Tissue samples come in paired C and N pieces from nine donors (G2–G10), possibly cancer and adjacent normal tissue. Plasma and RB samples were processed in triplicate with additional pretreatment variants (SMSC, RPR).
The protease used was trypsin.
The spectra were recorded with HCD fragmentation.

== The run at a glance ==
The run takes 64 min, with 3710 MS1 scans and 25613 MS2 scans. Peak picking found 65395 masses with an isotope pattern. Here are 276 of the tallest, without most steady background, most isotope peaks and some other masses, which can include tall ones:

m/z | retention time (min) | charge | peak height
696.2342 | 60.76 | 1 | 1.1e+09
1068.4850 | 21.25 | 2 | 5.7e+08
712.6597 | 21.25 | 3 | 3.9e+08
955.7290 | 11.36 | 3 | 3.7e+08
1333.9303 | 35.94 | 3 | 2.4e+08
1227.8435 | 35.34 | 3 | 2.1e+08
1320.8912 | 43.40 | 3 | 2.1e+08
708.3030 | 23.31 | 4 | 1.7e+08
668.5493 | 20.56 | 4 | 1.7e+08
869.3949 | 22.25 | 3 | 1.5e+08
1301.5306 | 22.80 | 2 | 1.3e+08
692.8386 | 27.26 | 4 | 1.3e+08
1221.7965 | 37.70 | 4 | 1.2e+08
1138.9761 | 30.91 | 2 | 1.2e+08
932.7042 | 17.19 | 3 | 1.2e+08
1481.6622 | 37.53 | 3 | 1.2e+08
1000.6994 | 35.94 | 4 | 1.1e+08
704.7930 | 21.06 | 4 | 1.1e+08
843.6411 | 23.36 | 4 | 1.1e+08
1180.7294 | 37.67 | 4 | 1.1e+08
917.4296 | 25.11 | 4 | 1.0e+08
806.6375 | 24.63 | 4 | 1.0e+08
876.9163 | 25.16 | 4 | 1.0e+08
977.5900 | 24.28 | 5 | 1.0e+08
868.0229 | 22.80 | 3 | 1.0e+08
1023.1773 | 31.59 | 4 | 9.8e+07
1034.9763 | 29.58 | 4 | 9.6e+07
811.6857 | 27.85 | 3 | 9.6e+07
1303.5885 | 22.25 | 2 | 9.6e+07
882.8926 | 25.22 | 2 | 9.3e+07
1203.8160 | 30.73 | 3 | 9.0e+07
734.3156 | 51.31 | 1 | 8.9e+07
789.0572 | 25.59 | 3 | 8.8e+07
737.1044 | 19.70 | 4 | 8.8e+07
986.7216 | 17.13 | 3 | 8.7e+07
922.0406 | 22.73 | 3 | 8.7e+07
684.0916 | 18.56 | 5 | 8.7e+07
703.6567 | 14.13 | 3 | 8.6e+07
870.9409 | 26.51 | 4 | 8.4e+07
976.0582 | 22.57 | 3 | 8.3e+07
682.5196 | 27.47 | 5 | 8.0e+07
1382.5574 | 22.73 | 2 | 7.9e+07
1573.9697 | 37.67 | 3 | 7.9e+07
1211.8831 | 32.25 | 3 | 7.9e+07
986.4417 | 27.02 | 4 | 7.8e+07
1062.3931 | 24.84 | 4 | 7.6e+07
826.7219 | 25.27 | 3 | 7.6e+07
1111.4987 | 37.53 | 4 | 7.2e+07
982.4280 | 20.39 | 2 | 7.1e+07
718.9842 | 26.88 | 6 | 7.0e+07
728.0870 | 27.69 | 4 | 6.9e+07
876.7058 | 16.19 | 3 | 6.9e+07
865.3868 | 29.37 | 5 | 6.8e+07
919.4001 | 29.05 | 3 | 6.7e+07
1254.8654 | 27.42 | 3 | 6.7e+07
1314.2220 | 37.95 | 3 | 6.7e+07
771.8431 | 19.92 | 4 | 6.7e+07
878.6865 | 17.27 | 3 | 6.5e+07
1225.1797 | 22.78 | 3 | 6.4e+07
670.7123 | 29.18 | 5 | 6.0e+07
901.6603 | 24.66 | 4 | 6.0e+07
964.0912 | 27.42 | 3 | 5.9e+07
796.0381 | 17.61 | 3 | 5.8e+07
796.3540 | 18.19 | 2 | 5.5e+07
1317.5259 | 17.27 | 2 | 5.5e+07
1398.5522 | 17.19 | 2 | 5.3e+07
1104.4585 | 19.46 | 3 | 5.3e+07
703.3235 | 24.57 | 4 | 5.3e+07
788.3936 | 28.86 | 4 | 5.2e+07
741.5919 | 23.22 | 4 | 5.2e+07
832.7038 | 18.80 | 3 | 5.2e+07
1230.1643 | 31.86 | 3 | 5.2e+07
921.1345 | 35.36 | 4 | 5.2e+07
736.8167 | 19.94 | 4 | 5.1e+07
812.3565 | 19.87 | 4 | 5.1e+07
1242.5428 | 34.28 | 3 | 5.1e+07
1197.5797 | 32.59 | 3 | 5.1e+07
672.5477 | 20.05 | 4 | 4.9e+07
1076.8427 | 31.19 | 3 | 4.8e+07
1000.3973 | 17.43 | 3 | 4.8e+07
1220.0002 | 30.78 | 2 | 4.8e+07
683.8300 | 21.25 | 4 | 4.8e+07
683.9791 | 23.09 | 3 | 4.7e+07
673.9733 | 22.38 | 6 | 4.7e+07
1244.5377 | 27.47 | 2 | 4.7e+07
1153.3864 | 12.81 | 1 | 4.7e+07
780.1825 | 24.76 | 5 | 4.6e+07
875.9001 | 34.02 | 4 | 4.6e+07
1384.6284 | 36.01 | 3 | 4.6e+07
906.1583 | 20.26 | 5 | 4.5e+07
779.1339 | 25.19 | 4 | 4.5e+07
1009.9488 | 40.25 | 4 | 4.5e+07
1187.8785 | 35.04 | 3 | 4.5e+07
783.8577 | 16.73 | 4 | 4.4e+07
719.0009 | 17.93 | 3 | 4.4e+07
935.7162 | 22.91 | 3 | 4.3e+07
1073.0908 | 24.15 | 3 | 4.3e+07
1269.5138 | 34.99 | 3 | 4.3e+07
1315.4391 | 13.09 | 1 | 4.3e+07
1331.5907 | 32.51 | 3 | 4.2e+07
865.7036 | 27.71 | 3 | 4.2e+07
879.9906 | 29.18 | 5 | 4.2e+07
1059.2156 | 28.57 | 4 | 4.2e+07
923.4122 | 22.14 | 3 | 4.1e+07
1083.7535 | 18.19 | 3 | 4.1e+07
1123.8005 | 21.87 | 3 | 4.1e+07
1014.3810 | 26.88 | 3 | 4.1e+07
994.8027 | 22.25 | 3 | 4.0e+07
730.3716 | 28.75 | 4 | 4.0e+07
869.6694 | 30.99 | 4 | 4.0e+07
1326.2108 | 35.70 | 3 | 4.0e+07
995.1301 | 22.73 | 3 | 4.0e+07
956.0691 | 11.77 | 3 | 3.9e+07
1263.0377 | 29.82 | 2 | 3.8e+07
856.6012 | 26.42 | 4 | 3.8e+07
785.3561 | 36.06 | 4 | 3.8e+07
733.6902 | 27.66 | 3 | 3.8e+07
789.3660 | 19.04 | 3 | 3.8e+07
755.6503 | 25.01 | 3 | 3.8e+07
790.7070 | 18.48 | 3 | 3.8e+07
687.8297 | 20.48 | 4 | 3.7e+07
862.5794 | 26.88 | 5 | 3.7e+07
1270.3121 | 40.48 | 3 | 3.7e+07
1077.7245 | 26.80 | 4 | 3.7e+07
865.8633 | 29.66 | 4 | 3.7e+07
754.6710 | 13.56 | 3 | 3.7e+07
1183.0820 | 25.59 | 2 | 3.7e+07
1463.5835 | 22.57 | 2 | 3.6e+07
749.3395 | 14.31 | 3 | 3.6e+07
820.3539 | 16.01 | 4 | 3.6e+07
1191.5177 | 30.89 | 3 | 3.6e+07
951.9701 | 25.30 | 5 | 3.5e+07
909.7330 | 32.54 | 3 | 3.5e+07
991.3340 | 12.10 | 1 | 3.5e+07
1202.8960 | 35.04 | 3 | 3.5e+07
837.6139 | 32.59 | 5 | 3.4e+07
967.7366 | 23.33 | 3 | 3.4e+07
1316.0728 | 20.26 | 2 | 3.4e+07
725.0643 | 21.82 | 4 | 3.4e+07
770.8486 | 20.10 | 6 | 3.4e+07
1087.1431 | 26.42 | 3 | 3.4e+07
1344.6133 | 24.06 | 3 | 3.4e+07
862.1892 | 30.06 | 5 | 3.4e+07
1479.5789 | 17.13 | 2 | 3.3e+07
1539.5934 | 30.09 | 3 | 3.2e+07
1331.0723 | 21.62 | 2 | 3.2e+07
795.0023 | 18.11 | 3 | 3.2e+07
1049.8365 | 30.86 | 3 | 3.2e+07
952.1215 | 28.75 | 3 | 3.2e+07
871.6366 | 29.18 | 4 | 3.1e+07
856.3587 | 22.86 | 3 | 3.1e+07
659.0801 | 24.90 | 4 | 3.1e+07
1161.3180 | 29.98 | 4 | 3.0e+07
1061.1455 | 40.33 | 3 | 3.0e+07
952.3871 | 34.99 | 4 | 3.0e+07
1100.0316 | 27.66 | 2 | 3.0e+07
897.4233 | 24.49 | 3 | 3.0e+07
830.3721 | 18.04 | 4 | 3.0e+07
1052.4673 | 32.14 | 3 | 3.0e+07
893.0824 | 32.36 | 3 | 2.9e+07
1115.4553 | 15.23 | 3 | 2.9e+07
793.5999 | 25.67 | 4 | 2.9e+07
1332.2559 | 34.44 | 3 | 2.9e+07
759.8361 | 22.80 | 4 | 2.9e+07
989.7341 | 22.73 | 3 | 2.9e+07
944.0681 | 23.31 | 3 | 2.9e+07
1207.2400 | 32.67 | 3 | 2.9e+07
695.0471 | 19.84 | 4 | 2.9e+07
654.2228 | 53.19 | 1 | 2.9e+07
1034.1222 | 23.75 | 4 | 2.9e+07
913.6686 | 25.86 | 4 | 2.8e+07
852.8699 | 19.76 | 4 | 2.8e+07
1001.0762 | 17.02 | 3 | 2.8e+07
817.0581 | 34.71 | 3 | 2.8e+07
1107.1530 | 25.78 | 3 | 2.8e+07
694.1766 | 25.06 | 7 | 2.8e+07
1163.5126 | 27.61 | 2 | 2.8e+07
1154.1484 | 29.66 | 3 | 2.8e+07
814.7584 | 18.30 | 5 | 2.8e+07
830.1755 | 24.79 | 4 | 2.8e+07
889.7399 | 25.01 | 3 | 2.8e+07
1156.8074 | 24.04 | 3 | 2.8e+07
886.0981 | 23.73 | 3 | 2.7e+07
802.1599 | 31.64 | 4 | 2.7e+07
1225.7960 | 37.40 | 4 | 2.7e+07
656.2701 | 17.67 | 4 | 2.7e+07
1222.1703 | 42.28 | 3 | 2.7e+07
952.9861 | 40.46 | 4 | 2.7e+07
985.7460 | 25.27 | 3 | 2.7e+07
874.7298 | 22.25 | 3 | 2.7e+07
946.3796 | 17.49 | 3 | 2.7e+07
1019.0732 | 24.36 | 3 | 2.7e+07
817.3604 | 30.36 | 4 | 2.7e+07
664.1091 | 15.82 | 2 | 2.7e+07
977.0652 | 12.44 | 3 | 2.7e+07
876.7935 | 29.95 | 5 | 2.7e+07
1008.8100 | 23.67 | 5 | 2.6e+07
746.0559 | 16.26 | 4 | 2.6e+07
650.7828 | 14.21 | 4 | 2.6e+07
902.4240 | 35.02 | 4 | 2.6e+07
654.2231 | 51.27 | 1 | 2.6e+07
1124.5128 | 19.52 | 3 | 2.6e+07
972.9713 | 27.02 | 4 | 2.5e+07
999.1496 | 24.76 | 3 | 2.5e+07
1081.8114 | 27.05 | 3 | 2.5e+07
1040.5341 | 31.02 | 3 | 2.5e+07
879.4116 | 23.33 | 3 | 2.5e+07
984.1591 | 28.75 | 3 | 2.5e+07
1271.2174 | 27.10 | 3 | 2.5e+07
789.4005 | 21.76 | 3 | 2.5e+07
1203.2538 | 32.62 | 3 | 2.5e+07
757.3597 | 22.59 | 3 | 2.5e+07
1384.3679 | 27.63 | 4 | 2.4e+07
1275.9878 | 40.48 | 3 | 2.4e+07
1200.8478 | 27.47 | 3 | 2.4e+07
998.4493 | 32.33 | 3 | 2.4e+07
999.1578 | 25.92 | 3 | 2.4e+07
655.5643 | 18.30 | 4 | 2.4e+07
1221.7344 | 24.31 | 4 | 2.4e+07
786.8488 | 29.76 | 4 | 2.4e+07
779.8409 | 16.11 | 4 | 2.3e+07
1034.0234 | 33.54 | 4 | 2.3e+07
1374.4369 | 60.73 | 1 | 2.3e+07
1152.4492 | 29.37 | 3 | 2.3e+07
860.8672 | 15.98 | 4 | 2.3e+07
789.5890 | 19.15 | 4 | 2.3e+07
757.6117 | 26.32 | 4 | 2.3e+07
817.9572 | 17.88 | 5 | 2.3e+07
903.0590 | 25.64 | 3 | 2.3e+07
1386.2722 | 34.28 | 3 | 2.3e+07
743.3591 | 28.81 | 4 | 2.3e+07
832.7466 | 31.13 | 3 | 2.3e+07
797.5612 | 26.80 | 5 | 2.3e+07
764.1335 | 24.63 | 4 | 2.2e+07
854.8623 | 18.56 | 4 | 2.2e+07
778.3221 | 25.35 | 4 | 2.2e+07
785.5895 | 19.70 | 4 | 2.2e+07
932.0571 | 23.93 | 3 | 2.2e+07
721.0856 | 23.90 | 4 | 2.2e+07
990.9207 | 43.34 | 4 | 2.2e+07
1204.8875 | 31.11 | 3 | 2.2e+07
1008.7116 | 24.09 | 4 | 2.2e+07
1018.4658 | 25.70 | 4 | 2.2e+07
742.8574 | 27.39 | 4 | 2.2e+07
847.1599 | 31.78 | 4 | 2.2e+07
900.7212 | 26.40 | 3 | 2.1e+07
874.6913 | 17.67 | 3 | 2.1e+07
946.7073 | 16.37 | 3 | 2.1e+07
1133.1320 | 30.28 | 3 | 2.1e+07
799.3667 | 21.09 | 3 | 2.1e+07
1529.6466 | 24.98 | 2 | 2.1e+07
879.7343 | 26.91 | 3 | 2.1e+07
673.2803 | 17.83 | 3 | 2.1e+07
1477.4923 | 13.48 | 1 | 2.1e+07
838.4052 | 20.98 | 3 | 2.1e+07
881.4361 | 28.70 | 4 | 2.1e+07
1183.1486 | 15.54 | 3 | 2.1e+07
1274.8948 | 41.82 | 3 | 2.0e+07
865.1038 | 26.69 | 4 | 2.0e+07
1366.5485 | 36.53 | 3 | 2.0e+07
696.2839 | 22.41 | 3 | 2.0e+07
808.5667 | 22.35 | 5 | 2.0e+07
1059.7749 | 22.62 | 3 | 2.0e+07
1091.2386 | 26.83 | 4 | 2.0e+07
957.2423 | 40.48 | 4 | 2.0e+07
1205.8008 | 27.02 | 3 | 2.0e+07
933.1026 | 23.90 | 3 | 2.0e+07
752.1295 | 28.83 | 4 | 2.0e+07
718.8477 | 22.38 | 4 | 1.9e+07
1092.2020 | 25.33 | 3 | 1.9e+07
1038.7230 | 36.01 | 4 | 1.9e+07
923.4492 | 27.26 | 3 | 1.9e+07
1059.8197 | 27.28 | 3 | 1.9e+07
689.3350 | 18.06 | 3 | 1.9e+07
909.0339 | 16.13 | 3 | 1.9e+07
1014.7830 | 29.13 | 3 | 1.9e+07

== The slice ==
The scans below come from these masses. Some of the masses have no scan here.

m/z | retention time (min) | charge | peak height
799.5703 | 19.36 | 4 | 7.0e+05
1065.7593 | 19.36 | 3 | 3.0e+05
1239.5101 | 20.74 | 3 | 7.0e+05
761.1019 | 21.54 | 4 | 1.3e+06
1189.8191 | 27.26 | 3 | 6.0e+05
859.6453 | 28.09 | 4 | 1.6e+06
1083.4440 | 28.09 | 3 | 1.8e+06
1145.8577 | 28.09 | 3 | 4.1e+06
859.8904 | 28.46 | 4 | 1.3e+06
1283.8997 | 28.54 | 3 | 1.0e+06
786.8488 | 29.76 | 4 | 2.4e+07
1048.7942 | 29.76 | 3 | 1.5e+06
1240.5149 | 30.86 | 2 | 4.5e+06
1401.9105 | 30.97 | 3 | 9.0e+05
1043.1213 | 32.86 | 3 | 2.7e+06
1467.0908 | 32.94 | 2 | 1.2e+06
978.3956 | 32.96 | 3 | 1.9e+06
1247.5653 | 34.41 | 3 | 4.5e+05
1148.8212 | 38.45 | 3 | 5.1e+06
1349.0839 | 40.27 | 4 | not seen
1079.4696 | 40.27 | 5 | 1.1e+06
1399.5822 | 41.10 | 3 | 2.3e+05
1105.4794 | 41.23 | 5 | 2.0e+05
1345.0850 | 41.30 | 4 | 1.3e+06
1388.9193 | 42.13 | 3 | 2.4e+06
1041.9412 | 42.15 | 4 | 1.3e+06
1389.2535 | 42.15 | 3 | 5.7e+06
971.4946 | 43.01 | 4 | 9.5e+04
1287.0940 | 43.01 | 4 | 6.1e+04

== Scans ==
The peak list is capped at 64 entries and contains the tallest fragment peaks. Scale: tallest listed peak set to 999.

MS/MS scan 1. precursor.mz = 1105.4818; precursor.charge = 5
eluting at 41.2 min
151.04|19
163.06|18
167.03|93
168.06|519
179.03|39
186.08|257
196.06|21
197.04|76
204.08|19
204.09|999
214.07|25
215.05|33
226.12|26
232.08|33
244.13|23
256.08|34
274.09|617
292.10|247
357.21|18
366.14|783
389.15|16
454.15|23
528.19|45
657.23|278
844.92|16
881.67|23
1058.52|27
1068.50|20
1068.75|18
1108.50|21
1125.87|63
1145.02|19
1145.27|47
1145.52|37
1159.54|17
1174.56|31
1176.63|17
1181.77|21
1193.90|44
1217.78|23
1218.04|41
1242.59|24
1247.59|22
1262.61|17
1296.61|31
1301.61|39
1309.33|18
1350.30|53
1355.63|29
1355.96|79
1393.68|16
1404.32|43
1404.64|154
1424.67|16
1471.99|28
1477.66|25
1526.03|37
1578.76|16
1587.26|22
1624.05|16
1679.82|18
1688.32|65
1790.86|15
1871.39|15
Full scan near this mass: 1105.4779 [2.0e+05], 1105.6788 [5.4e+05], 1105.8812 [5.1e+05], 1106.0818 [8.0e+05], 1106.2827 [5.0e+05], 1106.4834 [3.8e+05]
Assignment: no confident match

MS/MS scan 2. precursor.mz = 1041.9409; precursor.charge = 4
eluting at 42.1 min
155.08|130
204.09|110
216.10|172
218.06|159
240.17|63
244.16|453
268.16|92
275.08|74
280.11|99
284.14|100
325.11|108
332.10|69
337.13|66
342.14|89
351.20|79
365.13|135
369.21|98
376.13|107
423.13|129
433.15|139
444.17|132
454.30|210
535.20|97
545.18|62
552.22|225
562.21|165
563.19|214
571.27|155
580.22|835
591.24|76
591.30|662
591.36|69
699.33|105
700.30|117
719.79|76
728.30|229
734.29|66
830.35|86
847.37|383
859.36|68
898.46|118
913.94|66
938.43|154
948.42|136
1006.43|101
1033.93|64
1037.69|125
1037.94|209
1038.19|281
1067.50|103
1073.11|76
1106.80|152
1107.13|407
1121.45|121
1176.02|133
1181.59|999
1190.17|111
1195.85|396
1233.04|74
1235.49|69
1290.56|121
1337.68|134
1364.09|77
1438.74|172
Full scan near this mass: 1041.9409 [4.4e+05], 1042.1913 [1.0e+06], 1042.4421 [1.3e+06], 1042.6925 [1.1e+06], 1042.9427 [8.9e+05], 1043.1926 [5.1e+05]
Assignment: TNC(cam)GFPGITSDQC(cam)FDNGC(cam)C(cam)FDSSVTGVPWC(cam)FHPLPK
Posterior probability: 0.99
Other candidates: none
Peak labels:
y2: 244.16
y4: 454.30
y5: 591.36
y7: 898.46
y9: 1181.59
y9^2+: 591.30
y11: 1337.68
y12: 1438.74
y16^2+: 913.94
y18^2+: 1067.50
y20^2+: 1176.02
y21^2+: 1233.04
y22^2+: 1290.56
y23^2+: 1364.09
y27^3+: 1073.11
y28^3+: 1106.80
y31^3+: 1195.85
b2: 216.10
b3: 376.13
b4: 433.15
b5: 580.22
b7: 734.29
b8: 847.37
b9: 948.42
b5-H2O: 562.21
b5-NH3: 563.19
b8-NH3: 830.35
a5: 552.22
precursor-NH3^4+: 1037.69
internal PG: 155.08
internal C(cam)G: 218.06
internal PGI: 268.16
internal NC(cam): 275.08
internal PW: 284.14
internal NC(cam)G: 332.10
internal C(cam)GF: 365.13
internal PGIT: 369.21
internal C(cam)FD: 423.13
internal PWC(cam): 444.17
internal PGITSD: 571.27
internal PWC(cam)F: 591.24
internal PWC(cam)FH: 728.30
precursor-NH3^4+ isotope: 1037.94
precursor-NH3^4+ 2nd isotope: 1038.19
y28^3+ isotope: 1107.13

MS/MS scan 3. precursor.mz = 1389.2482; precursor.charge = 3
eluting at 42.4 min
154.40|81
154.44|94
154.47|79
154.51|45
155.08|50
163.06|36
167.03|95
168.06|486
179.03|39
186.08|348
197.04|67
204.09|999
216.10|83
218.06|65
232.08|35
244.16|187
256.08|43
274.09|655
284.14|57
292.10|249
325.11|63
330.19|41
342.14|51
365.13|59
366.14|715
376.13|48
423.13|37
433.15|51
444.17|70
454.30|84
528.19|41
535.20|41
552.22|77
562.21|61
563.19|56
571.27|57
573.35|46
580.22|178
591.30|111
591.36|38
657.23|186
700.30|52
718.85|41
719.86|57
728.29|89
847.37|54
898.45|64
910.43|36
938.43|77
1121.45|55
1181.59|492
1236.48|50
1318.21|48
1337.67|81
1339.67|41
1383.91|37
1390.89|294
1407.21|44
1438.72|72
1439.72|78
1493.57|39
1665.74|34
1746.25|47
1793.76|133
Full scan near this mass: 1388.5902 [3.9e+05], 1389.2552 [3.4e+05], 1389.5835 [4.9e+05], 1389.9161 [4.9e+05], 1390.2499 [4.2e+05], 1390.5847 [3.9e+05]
Compared with scan 2, this peptide measures about 0.99 Da heavier. The peaks in common include that scan's y2, y4, y5, y7, y9, y9^2+, y11 and y12.
Assignment: TNC(cam)GFPGITSDQC(cam)FDN(deam)GC(cam)C(cam)FDSSVTGVPWC(cam)FHPLPK
Posterior probability: 0.70
Other candidates: something else (0.30)
Peak labels:
y2: 244.16
y4: 454.30
y5: 591.36
y7: 898.45
y9: 1181.59
y9^2+: 591.30
y11: 1337.67
y12: 1438.72
y12^2+: 719.86
y31^2+: 1793.76
b2: 216.10
b3: 376.13
b4: 433.15
b5: 580.22
b8: 847.37
b5-H2O: 562.21
b5-NH3: 563.19
a5: 552.22
internal C(cam)GF: 365.13
internal C(cam)FD: 423.13
internal PWC(cam): 444.17
internal PGITSD: 571.27
internal PWC(cam)FH: 728.29
y12 isotope: 1439.72

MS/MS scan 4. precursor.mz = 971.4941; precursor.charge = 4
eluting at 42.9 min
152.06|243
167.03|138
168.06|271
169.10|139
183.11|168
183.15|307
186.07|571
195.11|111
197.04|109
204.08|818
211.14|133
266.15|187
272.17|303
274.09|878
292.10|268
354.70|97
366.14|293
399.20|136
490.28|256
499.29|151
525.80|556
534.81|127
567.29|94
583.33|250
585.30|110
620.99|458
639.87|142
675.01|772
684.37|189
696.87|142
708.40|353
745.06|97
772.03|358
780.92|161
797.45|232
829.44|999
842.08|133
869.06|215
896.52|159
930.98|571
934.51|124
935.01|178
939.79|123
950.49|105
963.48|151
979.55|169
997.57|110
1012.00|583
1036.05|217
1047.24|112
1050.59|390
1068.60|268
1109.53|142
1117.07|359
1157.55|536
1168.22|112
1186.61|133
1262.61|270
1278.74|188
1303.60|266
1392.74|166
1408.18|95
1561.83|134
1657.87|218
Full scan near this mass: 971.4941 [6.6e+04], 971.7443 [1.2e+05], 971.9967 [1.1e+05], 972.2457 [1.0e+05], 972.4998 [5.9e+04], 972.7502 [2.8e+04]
Assignment: no reliable match

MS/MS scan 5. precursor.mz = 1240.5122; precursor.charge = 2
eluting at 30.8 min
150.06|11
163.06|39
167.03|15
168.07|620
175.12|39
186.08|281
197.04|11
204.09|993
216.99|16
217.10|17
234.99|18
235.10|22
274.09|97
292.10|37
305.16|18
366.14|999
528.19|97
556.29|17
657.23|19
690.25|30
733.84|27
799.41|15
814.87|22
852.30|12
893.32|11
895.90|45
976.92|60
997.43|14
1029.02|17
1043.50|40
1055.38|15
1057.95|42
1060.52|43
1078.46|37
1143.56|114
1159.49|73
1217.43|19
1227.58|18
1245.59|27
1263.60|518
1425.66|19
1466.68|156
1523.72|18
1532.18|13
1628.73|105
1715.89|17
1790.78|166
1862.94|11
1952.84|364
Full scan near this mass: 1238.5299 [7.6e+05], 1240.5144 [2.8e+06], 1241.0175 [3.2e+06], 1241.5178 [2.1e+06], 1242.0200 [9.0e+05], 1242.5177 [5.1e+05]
Assignment: FNGSVSFFR, glycosylated (about 1419 Da of glycan, composition uncertain)
Posterior probability: 0.90
Other candidates: none
Peak labels:
y1: 175.12
y4: 556.29
y7: 799.41
y2-NH3: 305.16
HexNAc-2H2O oxonium: 168.07
HexNAc-H2O oxonium: 186.08
HexNAc oxonium: 204.09
HexHexNAc oxonium: 366.14
Hex2HexNAc oxonium: 528.19
Y2^2+: 733.84
Y3^2+: 814.87
Y4^2+: 895.90
Y5^2+: 976.92
Y0: 1060.52
Y1: 1263.60
Y2: 1466.68
Y3: 1628.73
Y4: 1790.78
Y5: 1952.84

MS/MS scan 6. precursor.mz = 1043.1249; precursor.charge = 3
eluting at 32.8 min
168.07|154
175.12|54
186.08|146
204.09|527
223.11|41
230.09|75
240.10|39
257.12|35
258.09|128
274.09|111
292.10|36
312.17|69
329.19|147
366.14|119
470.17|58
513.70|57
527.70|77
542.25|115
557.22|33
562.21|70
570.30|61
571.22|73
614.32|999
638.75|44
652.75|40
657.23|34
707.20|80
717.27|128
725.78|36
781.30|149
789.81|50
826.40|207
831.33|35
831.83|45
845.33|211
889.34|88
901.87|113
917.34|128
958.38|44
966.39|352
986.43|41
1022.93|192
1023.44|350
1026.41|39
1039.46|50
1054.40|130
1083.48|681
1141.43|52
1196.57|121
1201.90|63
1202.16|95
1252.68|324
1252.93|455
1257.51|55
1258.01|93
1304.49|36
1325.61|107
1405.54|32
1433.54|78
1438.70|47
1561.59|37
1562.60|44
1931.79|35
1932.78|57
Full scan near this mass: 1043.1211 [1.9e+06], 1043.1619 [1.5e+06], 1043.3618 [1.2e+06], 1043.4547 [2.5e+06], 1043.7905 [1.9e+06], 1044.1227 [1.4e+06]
Assignment: C(pyrocam)SC(cam)C(cam)RPLHSYEQQLELPC(cam)PDPSTPGR
Posterior probability: 0.70
Other candidates: something else (0.30)
Peak labels:
y1: 175.12
y3: 329.19
y6: 614.32
y8: 826.40
y9: 986.43
y10: 1083.48
y10^2+: 542.25
y11: 1196.57
y12: 1325.61
y13: 1438.70
b5: 707.20
b7: 917.34
b8: 1054.40
b8^2+: 527.70
b9: 1141.43
b9^2+: 571.22
b10: 1304.49
b10^2+: 652.75
b11: 1433.54
b11^2+: 717.27
b12: 1561.59
b12^2+: 781.30
b13^2+: 845.33
b14^2+: 901.87
b15: 1931.79
b15^2+: 966.39
b16^2+: 1022.93
b20^2+: 1257.51
y3-NH3: 312.17
b9-H2O^2+: 562.21
a7: 889.34
a8: 1026.41
a11: 1405.54
internal PC(cam)-CO: 230.09
internal QQ: 257.12
internal PC(cam): 258.09
internal PC(cam)PD: 470.17
b16^2+ isotope: 1023.44
b20^2+ isotope: 1258.01
b12 isotope: 1562.60
b15 isotope: 1932.78

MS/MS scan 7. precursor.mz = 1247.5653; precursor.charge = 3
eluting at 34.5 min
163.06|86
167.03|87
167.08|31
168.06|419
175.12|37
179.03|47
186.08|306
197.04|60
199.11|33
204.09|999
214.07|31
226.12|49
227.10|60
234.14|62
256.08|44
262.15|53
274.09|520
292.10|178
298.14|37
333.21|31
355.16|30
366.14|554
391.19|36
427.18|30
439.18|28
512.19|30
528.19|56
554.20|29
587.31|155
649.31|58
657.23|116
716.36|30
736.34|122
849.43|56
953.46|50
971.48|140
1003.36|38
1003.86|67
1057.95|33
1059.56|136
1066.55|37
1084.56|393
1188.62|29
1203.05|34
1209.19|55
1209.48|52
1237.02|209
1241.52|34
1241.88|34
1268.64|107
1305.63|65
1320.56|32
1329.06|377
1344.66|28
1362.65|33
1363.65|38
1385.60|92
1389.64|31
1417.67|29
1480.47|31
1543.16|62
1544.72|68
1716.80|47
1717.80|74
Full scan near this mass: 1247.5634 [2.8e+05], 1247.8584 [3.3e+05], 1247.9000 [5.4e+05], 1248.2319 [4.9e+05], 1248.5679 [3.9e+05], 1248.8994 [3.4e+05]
Assignment: LPQSGSQSSVIPSPPEDDEEEDNDEPLLSGSGDVSK
Posterior probability: 0.90
Other candidates: none
Peak labels:
y2: 234.14
y3: 333.21
y7: 649.31
y8: 736.34
y9: 849.43
y11: 1059.56
y14: 1417.67
y23^2+: 1237.02
y25^2+: 1329.06
y26^2+: 1385.60
b10: 971.48
b11: 1084.56
b13: 1268.64
y25-NH3^2+: 1320.56
b10-H2O: 953.46
b11-H2O: 1066.55
precursor-NH3^3+: 1241.88
internal PPED: 439.18
internal PPEDD: 554.20

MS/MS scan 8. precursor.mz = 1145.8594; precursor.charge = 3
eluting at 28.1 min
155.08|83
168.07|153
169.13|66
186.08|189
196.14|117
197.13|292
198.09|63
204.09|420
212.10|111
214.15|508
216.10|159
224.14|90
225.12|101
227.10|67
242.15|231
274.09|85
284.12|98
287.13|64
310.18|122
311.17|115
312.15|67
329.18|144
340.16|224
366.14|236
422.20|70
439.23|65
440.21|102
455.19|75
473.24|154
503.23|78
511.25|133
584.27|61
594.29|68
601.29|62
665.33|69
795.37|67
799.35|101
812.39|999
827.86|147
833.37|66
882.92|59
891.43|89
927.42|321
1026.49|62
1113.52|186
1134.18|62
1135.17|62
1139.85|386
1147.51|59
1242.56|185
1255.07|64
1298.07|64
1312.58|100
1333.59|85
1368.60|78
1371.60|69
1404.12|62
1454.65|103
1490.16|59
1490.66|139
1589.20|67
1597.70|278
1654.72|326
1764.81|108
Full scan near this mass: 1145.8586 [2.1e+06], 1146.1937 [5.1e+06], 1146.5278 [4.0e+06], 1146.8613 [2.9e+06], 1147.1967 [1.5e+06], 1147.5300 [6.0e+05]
Assignment: QLSQATAAATNHTTDNGVGPEEESVDPNQYYK
Posterior probability: 0.99
Other candidates: none
Peak labels:
y2: 310.18
y3: 473.24
y4: 601.29
y6: 812.39
y7: 927.42
y8: 1026.49
y9: 1113.52
y10: 1242.56
y11: 1371.60
y13: 1597.70
y13^2+: 799.35
y14: 1654.72
y14^2+: 827.86
y25^2+: 1368.60
y26^2+: 1404.12
y27^2+: 1454.65
y28^2+: 1490.16
b2: 242.15
b3: 329.18
b18^2+: 891.43
b25^2+: 1255.07
b26^2+: 1312.58
y4-NH3: 584.27
y6-NH3: 795.37
y30-NH3^2+: 1589.20
b2-H2O: 224.14
b2-NH3: 225.12
b3-H2O: 311.17
b3-NH3: 312.15
b4-H2O: 439.23
b4-NH3: 440.21
b5-NH3: 511.25
b17-NH3^2+: 833.37
b18-NH3: 1764.81
a2: 214.15
precursor-H2O^3+: 1139.85
internal GP: 155.08
internal SQ-H2O: 198.09
internal PN: 212.10
internal SQ: 216.10
internal PE: 227.10
internal GPE: 284.12
internal SQA: 287.13
internal HTT: 340.16
internal QYY: 455.19
internal PNQY: 503.23
y28^2+ isotope: 1490.66

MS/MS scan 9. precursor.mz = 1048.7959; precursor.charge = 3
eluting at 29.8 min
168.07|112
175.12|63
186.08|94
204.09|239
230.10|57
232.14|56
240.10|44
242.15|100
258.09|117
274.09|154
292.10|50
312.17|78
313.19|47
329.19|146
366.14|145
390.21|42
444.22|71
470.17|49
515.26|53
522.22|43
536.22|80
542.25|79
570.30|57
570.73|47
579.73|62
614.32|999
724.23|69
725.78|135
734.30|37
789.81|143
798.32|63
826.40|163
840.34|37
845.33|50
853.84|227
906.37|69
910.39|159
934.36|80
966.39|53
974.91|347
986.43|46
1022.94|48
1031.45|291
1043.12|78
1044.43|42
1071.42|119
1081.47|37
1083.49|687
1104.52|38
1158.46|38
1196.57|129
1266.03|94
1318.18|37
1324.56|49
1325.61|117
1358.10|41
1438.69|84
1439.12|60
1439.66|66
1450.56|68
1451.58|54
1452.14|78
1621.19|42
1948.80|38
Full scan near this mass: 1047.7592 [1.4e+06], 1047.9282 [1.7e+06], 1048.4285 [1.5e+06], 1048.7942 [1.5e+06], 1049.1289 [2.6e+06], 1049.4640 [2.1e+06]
Assignment: C(cam)SC(cam)C(cam)RPLHSYEQQLELPC(cam)PDPSTPGR
Posterior probability: 0.99
Other candidates: none
Peak labels:
y1: 175.12
y2: 232.14
y3: 329.19
y6: 614.32
y8: 826.40
y9: 986.43
y10: 1083.49
y10^2+: 542.25
y11: 1196.57
y12: 1325.61
y13: 1438.69
b5: 724.23
b7: 934.36
b8: 1071.42
b8^2+: 536.22
b9: 1158.46
b9^2+: 579.73
b11: 1450.56
b11^2+: 725.78
b12^2+: 789.81
b13^2+: 853.84
b14^2+: 910.39
b15: 1948.80
b15^2+: 974.91
b16^2+: 1031.45
b20^2+: 1266.03
y3-NH3: 312.17
b9-H2O^2+: 570.73
b13-NH3^2+: 845.33
b15-NH3^2+: 966.39
b16-NH3^2+: 1022.94
a7: 906.37
precursor-NH3^3+: 1043.12
internal PC(cam)-CO: 230.10
internal QL: 242.15
internal PC(cam): 258.09
internal PC(cam)PD: 470.17

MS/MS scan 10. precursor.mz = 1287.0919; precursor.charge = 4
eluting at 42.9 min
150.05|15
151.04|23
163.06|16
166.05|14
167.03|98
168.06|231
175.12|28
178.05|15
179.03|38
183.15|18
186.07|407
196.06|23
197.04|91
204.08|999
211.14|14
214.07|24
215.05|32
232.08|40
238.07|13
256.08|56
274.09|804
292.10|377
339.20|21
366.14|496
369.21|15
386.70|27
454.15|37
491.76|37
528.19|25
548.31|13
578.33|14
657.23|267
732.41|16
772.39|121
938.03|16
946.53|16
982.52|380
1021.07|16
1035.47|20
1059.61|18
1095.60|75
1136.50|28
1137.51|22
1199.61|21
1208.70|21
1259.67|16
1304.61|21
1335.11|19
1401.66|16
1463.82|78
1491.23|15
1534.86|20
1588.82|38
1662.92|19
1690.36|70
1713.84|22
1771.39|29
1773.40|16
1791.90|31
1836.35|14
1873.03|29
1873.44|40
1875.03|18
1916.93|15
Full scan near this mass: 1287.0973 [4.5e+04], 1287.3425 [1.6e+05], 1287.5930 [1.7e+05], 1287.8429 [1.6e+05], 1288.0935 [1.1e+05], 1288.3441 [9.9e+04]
Assignment: IEETTMTTQTPAPIQAPSAILPLPGQSVER and O-linked sugar of composition HexNAc3Hex3NeuAc3 (+1968.683 Da), position not fixed by the fragments
Posterior probability: 0.90
Other candidates: none
Peak labels:
y1: 175.12
y7: 772.39
y7^2+: 386.70
y9: 982.52
y9^2+: 491.76
y10: 1095.60
y10^2+: 548.31
y11: 1208.70
y14: 1463.82
y14^2+: 732.41
y15: 1534.86
y16: 1662.92
y18: 1873.03
y20^2+: 1021.07
b9: 1035.47
b10: 1136.50
b12: 1304.61
b13: 1401.66
b16: 1713.84
HexNAc-2H2O oxonium: 168.06
HexNAc-H2O oxonium: 186.07
HexNAc oxonium: 204.08
NeuAc-H2O oxonium: 274.09
NeuAc oxonium: 292.10
HexHexNAc oxonium: 366.14
Hex2HexNAc oxonium: 528.19
HexHexNAcNeuAc oxonium: 657.23
Y0^2+: 1588.82
Y1^2+: 1690.36
internal PI-CO: 183.15
internal PI: 211.14
internal PIQ: 339.20
internal PSAI: 369.21
internal PAPIQA: 578.33

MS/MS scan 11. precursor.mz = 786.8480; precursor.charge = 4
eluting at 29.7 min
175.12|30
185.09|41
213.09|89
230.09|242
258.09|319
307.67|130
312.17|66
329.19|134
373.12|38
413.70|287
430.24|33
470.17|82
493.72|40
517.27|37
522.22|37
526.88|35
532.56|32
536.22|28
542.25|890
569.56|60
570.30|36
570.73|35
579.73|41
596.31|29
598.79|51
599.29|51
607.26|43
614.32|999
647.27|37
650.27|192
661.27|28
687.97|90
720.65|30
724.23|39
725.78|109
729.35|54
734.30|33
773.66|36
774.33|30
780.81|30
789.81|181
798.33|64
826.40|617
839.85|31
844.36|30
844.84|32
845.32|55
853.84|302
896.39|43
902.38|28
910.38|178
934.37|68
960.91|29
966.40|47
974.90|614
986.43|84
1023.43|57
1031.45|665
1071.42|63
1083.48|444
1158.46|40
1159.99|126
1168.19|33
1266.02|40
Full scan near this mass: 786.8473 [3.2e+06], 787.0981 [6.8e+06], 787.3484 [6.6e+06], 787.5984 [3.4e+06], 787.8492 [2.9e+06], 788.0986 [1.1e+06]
The same neutral mass as scan 9, at another charge and at about the same time. Recurring here: scan 9's b20^2+, y1, y3, y6, y8, y9, y10 and y10^2+.
Assignment: C(cam)SC(cam)C(cam)RPLHSYEQQLELPC(cam)PDPSTPGR
Posterior probability: 0.99
Other candidates: none
Peak labels:
y1: 175.12
y3: 329.19
y4: 430.24
y5: 517.27
y6: 614.32
y6^2+: 307.67
y7: 729.35
y8: 826.40
y8^2+: 413.70
y9: 986.43
y9^2+: 493.72
y10: 1083.48
y10^2+: 542.25
y11^2+: 598.79
b5: 724.23
b7: 934.37
b8: 1071.42
b8^2+: 536.22
b9: 1158.46
b9^2+: 579.73
b10^2+: 661.27
b11^2+: 725.78
b12^2+: 789.81
b12^3+: 526.88
b13^2+: 853.84
b13^3+: 569.56
b14^2+: 910.38
b14^3+: 607.26
b15^2+: 974.90
b15^3+: 650.27
b16^2+: 1031.45
b16^3+: 687.97
b18^2+: 1159.99
b18^3+: 773.66
b20^2+: 1266.02
b20^3+: 844.36
y3-NH3: 312.17
y6-H2O: 596.31
b9-H2O^2+: 570.73
b12-H2O^2+: 780.81
b13-H2O^2+: 844.84
b13-NH3^2+: 845.32
b15-NH3^2+: 966.40
internal PS: 185.09
internal PD: 213.09
internal PC(cam)-CO: 230.09
internal PC(cam): 258.09
internal C(cam)PD: 373.12
internal PC(cam)PD: 470.17
y11^2+ isotope: 599.29

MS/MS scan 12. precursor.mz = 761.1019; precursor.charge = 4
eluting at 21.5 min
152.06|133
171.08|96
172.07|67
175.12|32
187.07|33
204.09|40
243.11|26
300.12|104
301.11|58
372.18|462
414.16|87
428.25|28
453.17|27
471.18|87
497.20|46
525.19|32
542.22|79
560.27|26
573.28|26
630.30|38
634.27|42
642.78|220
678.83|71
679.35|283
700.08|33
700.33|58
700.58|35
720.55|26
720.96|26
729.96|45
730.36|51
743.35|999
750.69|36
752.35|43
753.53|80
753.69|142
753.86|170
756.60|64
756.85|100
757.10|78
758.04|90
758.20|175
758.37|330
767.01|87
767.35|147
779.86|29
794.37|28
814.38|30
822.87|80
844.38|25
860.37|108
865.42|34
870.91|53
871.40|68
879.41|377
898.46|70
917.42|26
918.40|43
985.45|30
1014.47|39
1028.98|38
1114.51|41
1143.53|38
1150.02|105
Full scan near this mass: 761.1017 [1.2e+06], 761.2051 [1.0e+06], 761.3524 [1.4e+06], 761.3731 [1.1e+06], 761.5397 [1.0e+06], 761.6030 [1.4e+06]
Assignment: EDPQARPLEGSSSEDSPPEGQAPPSHSPR
Posterior probability: 0.60
Other candidates: something else (0.40)
Peak labels:
y1: 175.12
y12^2+: 630.30
y13^2+: 678.83
y15^2+: 779.86
y16^2+: 844.38
y27^4+: 700.08
b7: 794.37
precursor-H2O^4+: 756.60
precursor-NH3^4+: 756.85
y27^4+ isotope: 700.33
y27^4+ 2nd isotope: 700.58
precursor-NH3^4+ isotope: 757.10

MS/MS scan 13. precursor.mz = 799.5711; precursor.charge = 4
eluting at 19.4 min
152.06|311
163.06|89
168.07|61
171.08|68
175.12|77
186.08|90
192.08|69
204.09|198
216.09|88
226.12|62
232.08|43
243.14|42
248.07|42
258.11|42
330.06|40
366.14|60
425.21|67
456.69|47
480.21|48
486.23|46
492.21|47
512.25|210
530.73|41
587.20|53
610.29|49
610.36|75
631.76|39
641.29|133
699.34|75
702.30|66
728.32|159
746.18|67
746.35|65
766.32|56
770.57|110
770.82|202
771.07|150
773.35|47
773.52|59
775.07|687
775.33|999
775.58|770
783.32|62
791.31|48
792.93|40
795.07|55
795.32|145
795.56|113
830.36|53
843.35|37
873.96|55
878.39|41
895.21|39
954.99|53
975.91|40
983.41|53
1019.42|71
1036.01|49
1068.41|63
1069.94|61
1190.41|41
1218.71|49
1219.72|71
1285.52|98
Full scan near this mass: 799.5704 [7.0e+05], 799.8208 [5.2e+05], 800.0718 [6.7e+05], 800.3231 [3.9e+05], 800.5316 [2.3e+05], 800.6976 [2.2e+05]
Assignment: NKDQSEQETSDADQHVTSNAS(ph)DSESSYR
Posterior probability: 0.95
Other candidates: none
Peak labels:
y1: 175.12
y3: 425.21
y4: 512.25
y5: 641.29
y6: 728.32
y7: 843.35
y19^2+: 1068.41
b2: 243.14
b4: 486.23
b6: 702.30
b7: 830.36
b8^2+: 480.21
b9^2+: 530.73
b11^2+: 631.76
y8-H3PO4^2+: 456.69
y9-H3PO4: 983.41
y9-H3PO4^2+: 492.21
y12-H3PO4: 1285.52
y18-H3PO4^2+: 975.91
y19-H3PO4^2+: 1019.42
y20-H3PO4^2+: 1069.94
b2-NH3: 226.12
b3-NH3^2+: 171.08
precursor-H3PO4^4+: 775.07
precursor-H2O^4+: 795.07
precursor-NH3^4+: 795.32
precursor-H3PO4^4+ isotope: 775.33
precursor-H3PO4^4+ 2nd isotope: 775.58
precursor-NH3^4+ isotope: 795.56

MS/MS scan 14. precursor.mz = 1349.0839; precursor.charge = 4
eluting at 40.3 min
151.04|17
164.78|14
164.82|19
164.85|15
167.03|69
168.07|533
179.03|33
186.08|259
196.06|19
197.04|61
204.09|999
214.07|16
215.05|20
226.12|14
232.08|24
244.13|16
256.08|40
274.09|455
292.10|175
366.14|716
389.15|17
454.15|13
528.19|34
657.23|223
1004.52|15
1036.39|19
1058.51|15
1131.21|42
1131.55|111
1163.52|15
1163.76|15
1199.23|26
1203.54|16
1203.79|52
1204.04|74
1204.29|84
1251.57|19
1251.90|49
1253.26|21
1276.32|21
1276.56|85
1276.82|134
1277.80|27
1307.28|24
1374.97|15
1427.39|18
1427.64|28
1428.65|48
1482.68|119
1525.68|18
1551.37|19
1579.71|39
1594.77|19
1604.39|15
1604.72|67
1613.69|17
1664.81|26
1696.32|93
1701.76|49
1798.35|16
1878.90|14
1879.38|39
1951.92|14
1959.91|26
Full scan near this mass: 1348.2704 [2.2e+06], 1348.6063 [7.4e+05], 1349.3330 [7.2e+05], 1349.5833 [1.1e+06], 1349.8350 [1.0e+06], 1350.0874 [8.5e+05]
Assignment: unknown

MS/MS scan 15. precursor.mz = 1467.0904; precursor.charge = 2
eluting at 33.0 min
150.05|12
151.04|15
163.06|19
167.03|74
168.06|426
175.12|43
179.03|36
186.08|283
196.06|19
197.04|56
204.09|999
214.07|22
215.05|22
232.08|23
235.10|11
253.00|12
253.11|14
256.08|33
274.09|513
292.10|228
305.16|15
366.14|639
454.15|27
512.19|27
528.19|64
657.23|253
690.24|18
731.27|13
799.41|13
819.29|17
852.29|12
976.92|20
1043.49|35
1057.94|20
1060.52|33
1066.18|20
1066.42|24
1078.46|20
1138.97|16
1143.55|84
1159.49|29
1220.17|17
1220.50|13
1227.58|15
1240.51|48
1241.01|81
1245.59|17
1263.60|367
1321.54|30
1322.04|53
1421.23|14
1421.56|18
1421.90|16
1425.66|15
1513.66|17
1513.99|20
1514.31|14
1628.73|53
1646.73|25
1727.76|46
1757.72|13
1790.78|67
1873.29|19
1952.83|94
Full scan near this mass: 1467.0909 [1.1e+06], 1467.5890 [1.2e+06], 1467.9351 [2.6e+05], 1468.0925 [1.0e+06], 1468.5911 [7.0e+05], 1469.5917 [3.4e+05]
Assignment: FNGSVSFFR with an N-glycan of about 1873 Da, composition not settled
Posterior probability: 0.90
Other candidates: none
Peak labels:
y1: 175.12
y7: 799.41
y2-NH3: 305.16
HexNAc-2H2O oxonium: 168.06
HexNAc-H2O oxonium: 186.08
HexNAc oxonium: 204.09
NeuAc-H2O oxonium: 274.09
NeuAc oxonium: 292.10
HexHexNAc oxonium: 366.14
Hex2HexNAc oxonium: 528.19
HexHexNAcNeuAc oxonium: 657.23
Y5^2+: 976.92
Y0: 1060.52
Y1: 1263.60
Y3: 1628.73
Y4: 1790.78
Y5: 1952.83

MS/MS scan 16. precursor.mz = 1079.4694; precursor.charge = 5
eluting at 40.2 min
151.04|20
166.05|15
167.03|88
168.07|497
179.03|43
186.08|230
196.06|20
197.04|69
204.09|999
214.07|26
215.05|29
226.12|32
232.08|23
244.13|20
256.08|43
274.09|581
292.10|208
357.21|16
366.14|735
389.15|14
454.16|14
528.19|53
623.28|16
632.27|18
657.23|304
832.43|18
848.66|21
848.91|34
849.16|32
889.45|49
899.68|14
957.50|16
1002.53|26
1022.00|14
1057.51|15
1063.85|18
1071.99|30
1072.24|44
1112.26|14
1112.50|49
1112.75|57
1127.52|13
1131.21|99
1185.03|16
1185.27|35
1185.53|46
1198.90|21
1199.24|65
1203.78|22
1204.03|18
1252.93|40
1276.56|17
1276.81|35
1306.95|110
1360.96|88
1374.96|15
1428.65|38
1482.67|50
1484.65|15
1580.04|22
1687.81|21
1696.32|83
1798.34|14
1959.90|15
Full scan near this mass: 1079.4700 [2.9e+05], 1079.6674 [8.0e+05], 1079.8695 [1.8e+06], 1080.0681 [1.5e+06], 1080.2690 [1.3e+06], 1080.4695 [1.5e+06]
Assignment: DKIC(cam)DLLVANNHFAHFFAPQN(HexNAc4Hex5NeuAc2)LTNM(ox)NK
Posterior probability: 0.90
Other candidates: none
Peak labels:
y5: 623.28
b2: 244.13
b3: 357.21
b5: 632.27
b8: 957.50
b17^2+: 1022.00
b18^2+: 1057.51
y18-H2O^2+: 1071.99
b2-H2O: 226.12
HexNAc-2H2O oxonium: 168.07
HexNAc-H2O oxonium: 186.08
HexNAc oxonium: 204.09
NeuAc-H2O oxonium: 274.09
NeuAc oxonium: 292.10
HexHexNAc oxonium: 366.14
Hex2HexNAc oxonium: 528.19
HexHexNAcNeuAc oxonium: 657.23
Y1^4+: 848.66
Y1^3+: 1131.21
Y2^3+: 1198.90
Y3^3+: 1252.93
Y4^3+: 1306.95
Y5^3+: 1360.96
Y1^2+: 1696.32
Y4^2+: 1959.90
internal IC(cam)D: 389.15
Y1^4+ isotope: 848.91
Y1^4+ 2nd isotope: 849.16
Y2^3+ isotope: 1199.24

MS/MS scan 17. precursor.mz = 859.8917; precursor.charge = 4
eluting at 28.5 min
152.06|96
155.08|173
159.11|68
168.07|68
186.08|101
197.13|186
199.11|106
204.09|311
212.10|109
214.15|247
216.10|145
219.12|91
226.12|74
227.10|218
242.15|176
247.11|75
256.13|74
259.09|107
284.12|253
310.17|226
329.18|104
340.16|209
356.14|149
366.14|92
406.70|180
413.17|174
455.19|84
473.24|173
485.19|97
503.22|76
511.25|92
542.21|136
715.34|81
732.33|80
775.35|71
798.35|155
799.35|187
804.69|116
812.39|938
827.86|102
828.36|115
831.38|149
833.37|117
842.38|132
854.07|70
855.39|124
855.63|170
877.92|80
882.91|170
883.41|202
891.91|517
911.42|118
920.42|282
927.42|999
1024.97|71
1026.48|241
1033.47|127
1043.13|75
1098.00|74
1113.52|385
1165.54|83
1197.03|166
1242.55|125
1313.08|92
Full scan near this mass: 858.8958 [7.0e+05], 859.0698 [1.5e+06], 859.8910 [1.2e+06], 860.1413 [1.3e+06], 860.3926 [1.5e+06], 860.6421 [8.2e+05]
Compared with scan 8, this peptide measures about 0.98 Da heavier. The peaks in common include scan 8's y3, y6, y7, y8, y9, y10, y13^2+ and y14^2+. Shifted by that mass, divided by the ion's charge: scan 8's b18^2+ to 891.91, b26^2+ to 1313.08.
Assignment: QLSQATAAATNHTTDN(deam)GVGPEEESVDPNQYYK
Posterior probability: 0.55
Other candidates: QLSQATAAATN(deam)HTTDNGVGPEEESVDPNQYYK (0.15); something else (0.30)
Peak labels for the leading candidate:
y2: 310.17
y3: 473.24
y5: 715.34
y6: 812.39
y6^2+: 406.70
y7: 927.42
y8: 1026.48
y9: 1113.52
y10: 1242.55
y13^2+: 799.35
y14^2+: 827.86
b2: 242.15
b3: 329.18
b17^2+: 842.38
b18^2+: 891.91
b19^2+: 920.42
b21^2+: 1033.47
b22^2+: 1098.00
b26^2+: 1313.08
b5-NH3: 511.25
b17-H2O^2+: 833.37
b18-H2O^2+: 882.91
b19-H2O^2+: 911.42
b24-H2O^2+: 1197.03
a2: 214.15
precursor-H2O^4+: 855.39
precursor-NH3^4+: 855.63
internal GP: 155.08
internal PE-CO: 199.11
internal PN: 212.10
internal SQ: 216.10
internal PE: 227.10
internal EE: 259.09
internal GPE: 284.12
internal HTT: 340.16
internal PEE: 356.14
internal GPEE: 413.17
internal QYY: 455.19
internal PEEE: 485.19
internal PNQY: 503.22
y14^2+ isotope: 828.36
b18-H2O^2+ isotope: 883.41

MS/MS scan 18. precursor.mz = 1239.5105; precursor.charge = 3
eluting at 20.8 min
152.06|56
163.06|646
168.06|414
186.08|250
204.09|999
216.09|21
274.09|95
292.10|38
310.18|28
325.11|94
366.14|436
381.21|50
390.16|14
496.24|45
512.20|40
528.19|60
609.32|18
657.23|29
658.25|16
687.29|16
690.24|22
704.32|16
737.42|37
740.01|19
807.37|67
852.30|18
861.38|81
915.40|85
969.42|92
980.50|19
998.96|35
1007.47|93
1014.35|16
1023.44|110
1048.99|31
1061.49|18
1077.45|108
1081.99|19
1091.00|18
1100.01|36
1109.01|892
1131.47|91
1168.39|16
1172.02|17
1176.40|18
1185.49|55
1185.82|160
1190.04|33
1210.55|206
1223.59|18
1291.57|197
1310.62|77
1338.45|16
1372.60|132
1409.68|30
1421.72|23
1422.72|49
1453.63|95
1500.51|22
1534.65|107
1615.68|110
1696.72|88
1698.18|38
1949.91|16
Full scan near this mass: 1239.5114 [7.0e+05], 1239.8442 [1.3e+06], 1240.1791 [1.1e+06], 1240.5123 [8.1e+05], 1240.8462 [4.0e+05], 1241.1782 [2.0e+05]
Assignment: TSNSSQVSNEQDKIDAYK plus an N-glycan near 1703 Da; its composition is open
Posterior probability: 0.90
Other candidates: none
Peak labels:
y2: 310.18
y3: 381.21
y4: 496.24
y5: 609.32
y6: 737.42
y8: 980.50
y10: 1223.59
y11: 1310.62
y12: 1409.68
b4: 390.16
b7: 704.32
b7-NH3: 687.29
HexNAc-2H2O oxonium: 168.06
HexNAc-H2O oxonium: 186.08
HexNAc oxonium: 204.09
HexHexNAc oxonium: 366.14
Hex2HexNAc oxonium: 528.19
Y2^3+: 807.37
Y3^3+: 861.38
Y4^3+: 915.40
Y5^3+: 969.42
Y0^2+: 1007.47
Y1^2+: 1109.01
Y2^2+: 1210.55
Y3^2+: 1291.57
Y4^2+: 1372.60
Y5^2+: 1453.63

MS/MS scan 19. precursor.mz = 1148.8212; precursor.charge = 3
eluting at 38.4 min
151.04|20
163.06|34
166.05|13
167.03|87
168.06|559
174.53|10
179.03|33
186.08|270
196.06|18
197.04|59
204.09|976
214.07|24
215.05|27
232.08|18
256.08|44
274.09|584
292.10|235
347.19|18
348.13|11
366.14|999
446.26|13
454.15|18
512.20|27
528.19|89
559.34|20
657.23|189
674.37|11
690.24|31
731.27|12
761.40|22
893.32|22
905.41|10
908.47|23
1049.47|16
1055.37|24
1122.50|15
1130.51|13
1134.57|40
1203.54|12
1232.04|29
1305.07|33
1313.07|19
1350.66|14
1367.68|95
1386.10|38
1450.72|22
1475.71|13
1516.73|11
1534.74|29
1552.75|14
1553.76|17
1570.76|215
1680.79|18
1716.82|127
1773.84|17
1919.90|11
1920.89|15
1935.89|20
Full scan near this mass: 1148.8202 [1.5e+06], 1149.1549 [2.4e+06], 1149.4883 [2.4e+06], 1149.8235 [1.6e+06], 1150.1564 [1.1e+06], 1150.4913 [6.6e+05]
Assignment: NMTLFSDLVAEK carrying about 2077 Da of N-glycan of unsettled composition
Posterior probability: 0.90
Other candidates: none
Peak labels:
y3: 347.19
y4: 446.26
y5: 559.34
y6: 674.37
y7: 761.40
y8: 908.47
b8-NH3: 905.41
HexNAc-2H2O oxonium: 168.06
HexNAc-H2O oxonium: 186.08
HexNAc oxonium: 204.09
HexHexNAc oxonium: 366.14
HexHexNAcFuc oxonium: 512.20
Hex2HexNAc oxonium: 528.19
Y4^2+: 1049.47
Y5^2+: 1130.51
Y0: 1367.68
Y1: 1570.76
Y1+Fuc: 1716.82
Y2: 1773.84
Y2+Fuc: 1919.90
Y3: 1935.89
Y2+Fuc isotope: 1920.89

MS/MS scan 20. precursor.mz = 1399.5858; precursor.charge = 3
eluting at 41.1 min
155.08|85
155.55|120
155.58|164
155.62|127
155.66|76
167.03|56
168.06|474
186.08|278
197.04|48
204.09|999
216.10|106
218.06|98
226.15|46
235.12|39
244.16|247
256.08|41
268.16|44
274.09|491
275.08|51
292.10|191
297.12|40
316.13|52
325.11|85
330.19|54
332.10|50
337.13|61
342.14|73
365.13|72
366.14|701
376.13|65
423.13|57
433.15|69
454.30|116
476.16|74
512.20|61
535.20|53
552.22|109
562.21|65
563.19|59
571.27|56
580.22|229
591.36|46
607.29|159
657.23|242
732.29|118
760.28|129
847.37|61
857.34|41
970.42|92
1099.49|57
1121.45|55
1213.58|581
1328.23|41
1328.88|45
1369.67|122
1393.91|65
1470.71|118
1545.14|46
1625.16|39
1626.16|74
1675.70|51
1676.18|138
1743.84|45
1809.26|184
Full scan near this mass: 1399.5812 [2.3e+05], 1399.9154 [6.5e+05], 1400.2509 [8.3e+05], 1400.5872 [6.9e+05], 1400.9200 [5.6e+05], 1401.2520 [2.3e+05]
Assignment: TNC(cam)GFPGITSDQC(cam)FDNGC(cam)C(cam)FDSSVTGVPW(diox)C(cam)FHPLPK
Posterior probability: 0.40
Other candidates: something else (0.60)
Peak labels:
y2: 244.16
y4: 454.30
y5: 591.36
y9: 1213.58
y9^2+: 607.29
y11: 1369.67
y12: 1470.71
y15: 1743.84
y27^2+: 1625.16
y31^2+: 1809.26
b2: 216.10
b3: 376.13
b4: 433.15
b5: 580.22
b8: 847.37
y2-H2O: 226.15
y8-NH3: 1099.49
b5-H2O: 562.21
b5-NH3: 563.19
a5: 552.22
precursor-NH3^3+: 1393.91
internal PGI: 268.16
internal NC(cam)G: 332.10
internal C(cam)GF: 365.13
internal C(cam)FD: 423.13
internal PW(diox)C(cam): 476.16
internal PGITSD: 571.27
internal PW(diox)C(cam)FH: 760.28
internal PW(diox)C(cam)FHP: 857.34

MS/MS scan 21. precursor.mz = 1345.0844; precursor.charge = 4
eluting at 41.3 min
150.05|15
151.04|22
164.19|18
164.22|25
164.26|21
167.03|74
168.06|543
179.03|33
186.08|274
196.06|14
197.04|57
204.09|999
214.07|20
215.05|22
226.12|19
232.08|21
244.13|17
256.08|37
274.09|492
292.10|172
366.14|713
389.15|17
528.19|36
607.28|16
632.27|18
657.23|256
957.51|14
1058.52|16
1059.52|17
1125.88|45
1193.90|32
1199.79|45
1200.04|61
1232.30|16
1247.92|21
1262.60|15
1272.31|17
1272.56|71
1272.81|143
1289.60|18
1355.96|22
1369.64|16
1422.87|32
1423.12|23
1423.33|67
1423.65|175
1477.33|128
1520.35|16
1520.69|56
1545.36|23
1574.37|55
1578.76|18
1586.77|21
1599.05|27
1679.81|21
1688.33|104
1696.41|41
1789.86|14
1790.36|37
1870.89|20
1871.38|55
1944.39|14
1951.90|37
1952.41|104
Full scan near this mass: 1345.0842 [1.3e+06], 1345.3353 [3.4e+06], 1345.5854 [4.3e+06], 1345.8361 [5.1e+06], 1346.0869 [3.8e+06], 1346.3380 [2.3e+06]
Assignment: unidentified

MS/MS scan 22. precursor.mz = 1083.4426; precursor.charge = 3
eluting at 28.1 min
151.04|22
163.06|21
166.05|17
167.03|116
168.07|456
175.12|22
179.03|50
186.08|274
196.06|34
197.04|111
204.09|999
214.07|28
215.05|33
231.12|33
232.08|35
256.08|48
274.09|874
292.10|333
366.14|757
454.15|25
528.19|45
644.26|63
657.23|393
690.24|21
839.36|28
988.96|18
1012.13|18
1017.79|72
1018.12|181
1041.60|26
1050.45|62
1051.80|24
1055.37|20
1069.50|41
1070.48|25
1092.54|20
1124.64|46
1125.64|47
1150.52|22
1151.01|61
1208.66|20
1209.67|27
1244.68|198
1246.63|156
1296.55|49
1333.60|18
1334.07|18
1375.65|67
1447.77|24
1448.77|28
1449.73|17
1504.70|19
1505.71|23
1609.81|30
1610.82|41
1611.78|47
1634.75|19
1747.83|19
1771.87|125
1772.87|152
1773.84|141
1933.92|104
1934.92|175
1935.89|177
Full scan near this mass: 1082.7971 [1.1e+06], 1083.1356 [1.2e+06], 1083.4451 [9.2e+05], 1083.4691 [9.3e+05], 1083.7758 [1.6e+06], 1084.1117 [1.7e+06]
Assignment: GERGEDS(ph)S(ph)EEKHLEEPGETQNAFLNER as its M+1 isotope
Posterior probability: 0.40
Other candidates: something else (0.60)
Peak labels:
y1: 175.12
y9: 1092.54
y12: 1375.65
y13: 1504.70
b6: 644.26
precursor-H3PO4^3+: 1050.45
y13 isotope: 1505.71

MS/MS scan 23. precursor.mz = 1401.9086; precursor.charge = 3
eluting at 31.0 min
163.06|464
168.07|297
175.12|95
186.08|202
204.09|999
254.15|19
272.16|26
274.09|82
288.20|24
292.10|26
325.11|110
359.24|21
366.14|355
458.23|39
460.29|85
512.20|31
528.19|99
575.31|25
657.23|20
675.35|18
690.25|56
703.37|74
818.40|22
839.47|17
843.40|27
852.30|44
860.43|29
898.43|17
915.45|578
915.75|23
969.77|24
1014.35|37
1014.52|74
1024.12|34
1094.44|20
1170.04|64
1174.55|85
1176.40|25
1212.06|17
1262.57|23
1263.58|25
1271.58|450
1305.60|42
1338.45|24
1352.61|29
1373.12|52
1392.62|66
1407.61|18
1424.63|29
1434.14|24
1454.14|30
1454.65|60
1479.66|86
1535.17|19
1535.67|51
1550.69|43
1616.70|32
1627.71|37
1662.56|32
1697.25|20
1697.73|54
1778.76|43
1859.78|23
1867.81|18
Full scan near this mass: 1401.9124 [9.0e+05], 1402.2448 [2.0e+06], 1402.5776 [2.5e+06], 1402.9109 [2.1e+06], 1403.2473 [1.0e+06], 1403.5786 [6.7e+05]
Assignment: GLTFQQNASSMC(cam)VPDQDTAIR with an N-glycan of about 1865 Da, composition not settled
Posterior probability: 0.90
Other candidates: none
Peak labels:
y1: 175.12
y2: 288.20
y3: 359.24
y4: 460.29
y5: 575.31
y6: 703.37
y7: 818.40
y8: 915.45
y8^2+: 458.23
y9: 1014.52
y10: 1174.55
y11: 1305.60
y12: 1392.62
y13: 1479.66
y14: 1550.69
b3: 272.16
b6: 675.35
b8: 860.43
b13: 1424.63
y8-NH3: 898.43
b3-H2O: 254.15
b8-NH3: 843.40
b13-NH3: 1407.61
HexNAc-2H2O oxonium: 168.07
HexNAc-H2O oxonium: 186.08
HexNAc oxonium: 204.09
HexHexNAc oxonium: 366.14
Hex2HexNAc oxonium: 528.19
Y2^3+: 915.75
Y3^3+: 969.77
Y0^2+: 1170.04
Y1^2+: 1271.58
Y2^2+: 1373.12
Y3^2+: 1454.14
Y4^2+: 1535.17
Y3^2+ isotope: 1454.65
Y4^2+ isotope: 1535.67

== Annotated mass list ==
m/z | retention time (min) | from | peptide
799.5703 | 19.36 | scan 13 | NKDQSEQETSDADQHVTSNAS(ph)DSESSYR
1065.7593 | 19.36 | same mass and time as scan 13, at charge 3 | NKDQSEQETSDADQHVTSNAS(ph)DSESSYR
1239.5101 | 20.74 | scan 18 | TSNSSQVSNEQDKIDAYK with an N-glycan of about 1703 Da, composition not settled
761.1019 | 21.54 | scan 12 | EDPQARPLEGSSSEDSPPEGQAPPSHSPR (uncertain)
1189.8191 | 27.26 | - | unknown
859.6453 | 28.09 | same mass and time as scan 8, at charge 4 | QLSQATAAATNHTTDNGVGPEEESVDPNQYYK
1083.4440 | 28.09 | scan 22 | GERGEDS(ph)S(ph)EEKHLEEPGETQNAFLNER as its M+1 isotope (only a guess)
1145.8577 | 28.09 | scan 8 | QLSQATAAATNHTTDNGVGPEEESVDPNQYYK
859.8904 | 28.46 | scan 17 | QLSQATAAATNHTTDN(deam)GVGPEEESVDPNQYYK (uncertain)
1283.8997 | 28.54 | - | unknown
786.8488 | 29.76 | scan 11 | C(cam)SC(cam)C(cam)RPLHSYEQQLELPC(cam)PDPSTPGR
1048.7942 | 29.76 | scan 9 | C(cam)SC(cam)C(cam)RPLHSYEQQLELPC(cam)PDPSTPGR
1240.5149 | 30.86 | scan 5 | FNGSVSFFR with an N-glycan of about 1419 Da, composition not settled
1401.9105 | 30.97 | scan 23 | GLTFQQNASSMC(cam)VPDQDTAIR with an N-glycan of about 1865 Da, composition not settled
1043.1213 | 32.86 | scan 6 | C(pyrocam)SC(cam)C(cam)RPLHSYEQQLELPC(cam)PDPSTPGR (uncertain)
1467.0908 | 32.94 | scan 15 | FNGSVSFFR with an N-glycan of about 1873 Da, composition not settled
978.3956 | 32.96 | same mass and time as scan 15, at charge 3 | FNGSVSFFR, glycosylated (about 1873 Da of glycan, composition uncertain)
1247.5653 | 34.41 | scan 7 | LPQSGSQSSVIPSPPEDDEEEDNDEPLLSGSGDVSK
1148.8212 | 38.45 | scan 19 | NMTLFSDLVAEK with an N-glycan of about 2077 Da, composition not settled
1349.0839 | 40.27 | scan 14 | unknown
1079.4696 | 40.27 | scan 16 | DKIC(cam)DLLVANNHFAHFFAPQN(HexNAc4Hex5NeuAc2)LTNM(ox)NK
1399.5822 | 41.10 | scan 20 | TNC(cam)GFPGITSDQC(cam)FDNGC(cam)C(cam)FDSSVTGVPW(diox)C(cam)FHPLPK (only a guess)
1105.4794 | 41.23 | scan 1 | unknown
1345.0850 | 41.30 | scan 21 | unknown
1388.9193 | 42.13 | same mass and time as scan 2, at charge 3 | TNC(cam)GFPGITSDQC(cam)FDNGC(cam)C(cam)FDSSVTGVPWC(cam)FHPLPK
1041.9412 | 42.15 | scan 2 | TNC(cam)GFPGITSDQC(cam)FDNGC(cam)C(cam)FDSSVTGVPWC(cam)FHPLPK
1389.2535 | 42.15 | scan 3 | TNC(cam)GFPGITSDQC(cam)FDN(deam)GC(cam)C(cam)FDSSVTGVPWC(cam)FHPLPK (uncertain)
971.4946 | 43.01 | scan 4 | unknown
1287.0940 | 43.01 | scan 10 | IEETTMTTQTPAPIQAPSAILPLPGQSVER + O-linked sugar of composition HexNAc3Hex3NeuAc3 (+1968.683 Da) (site open)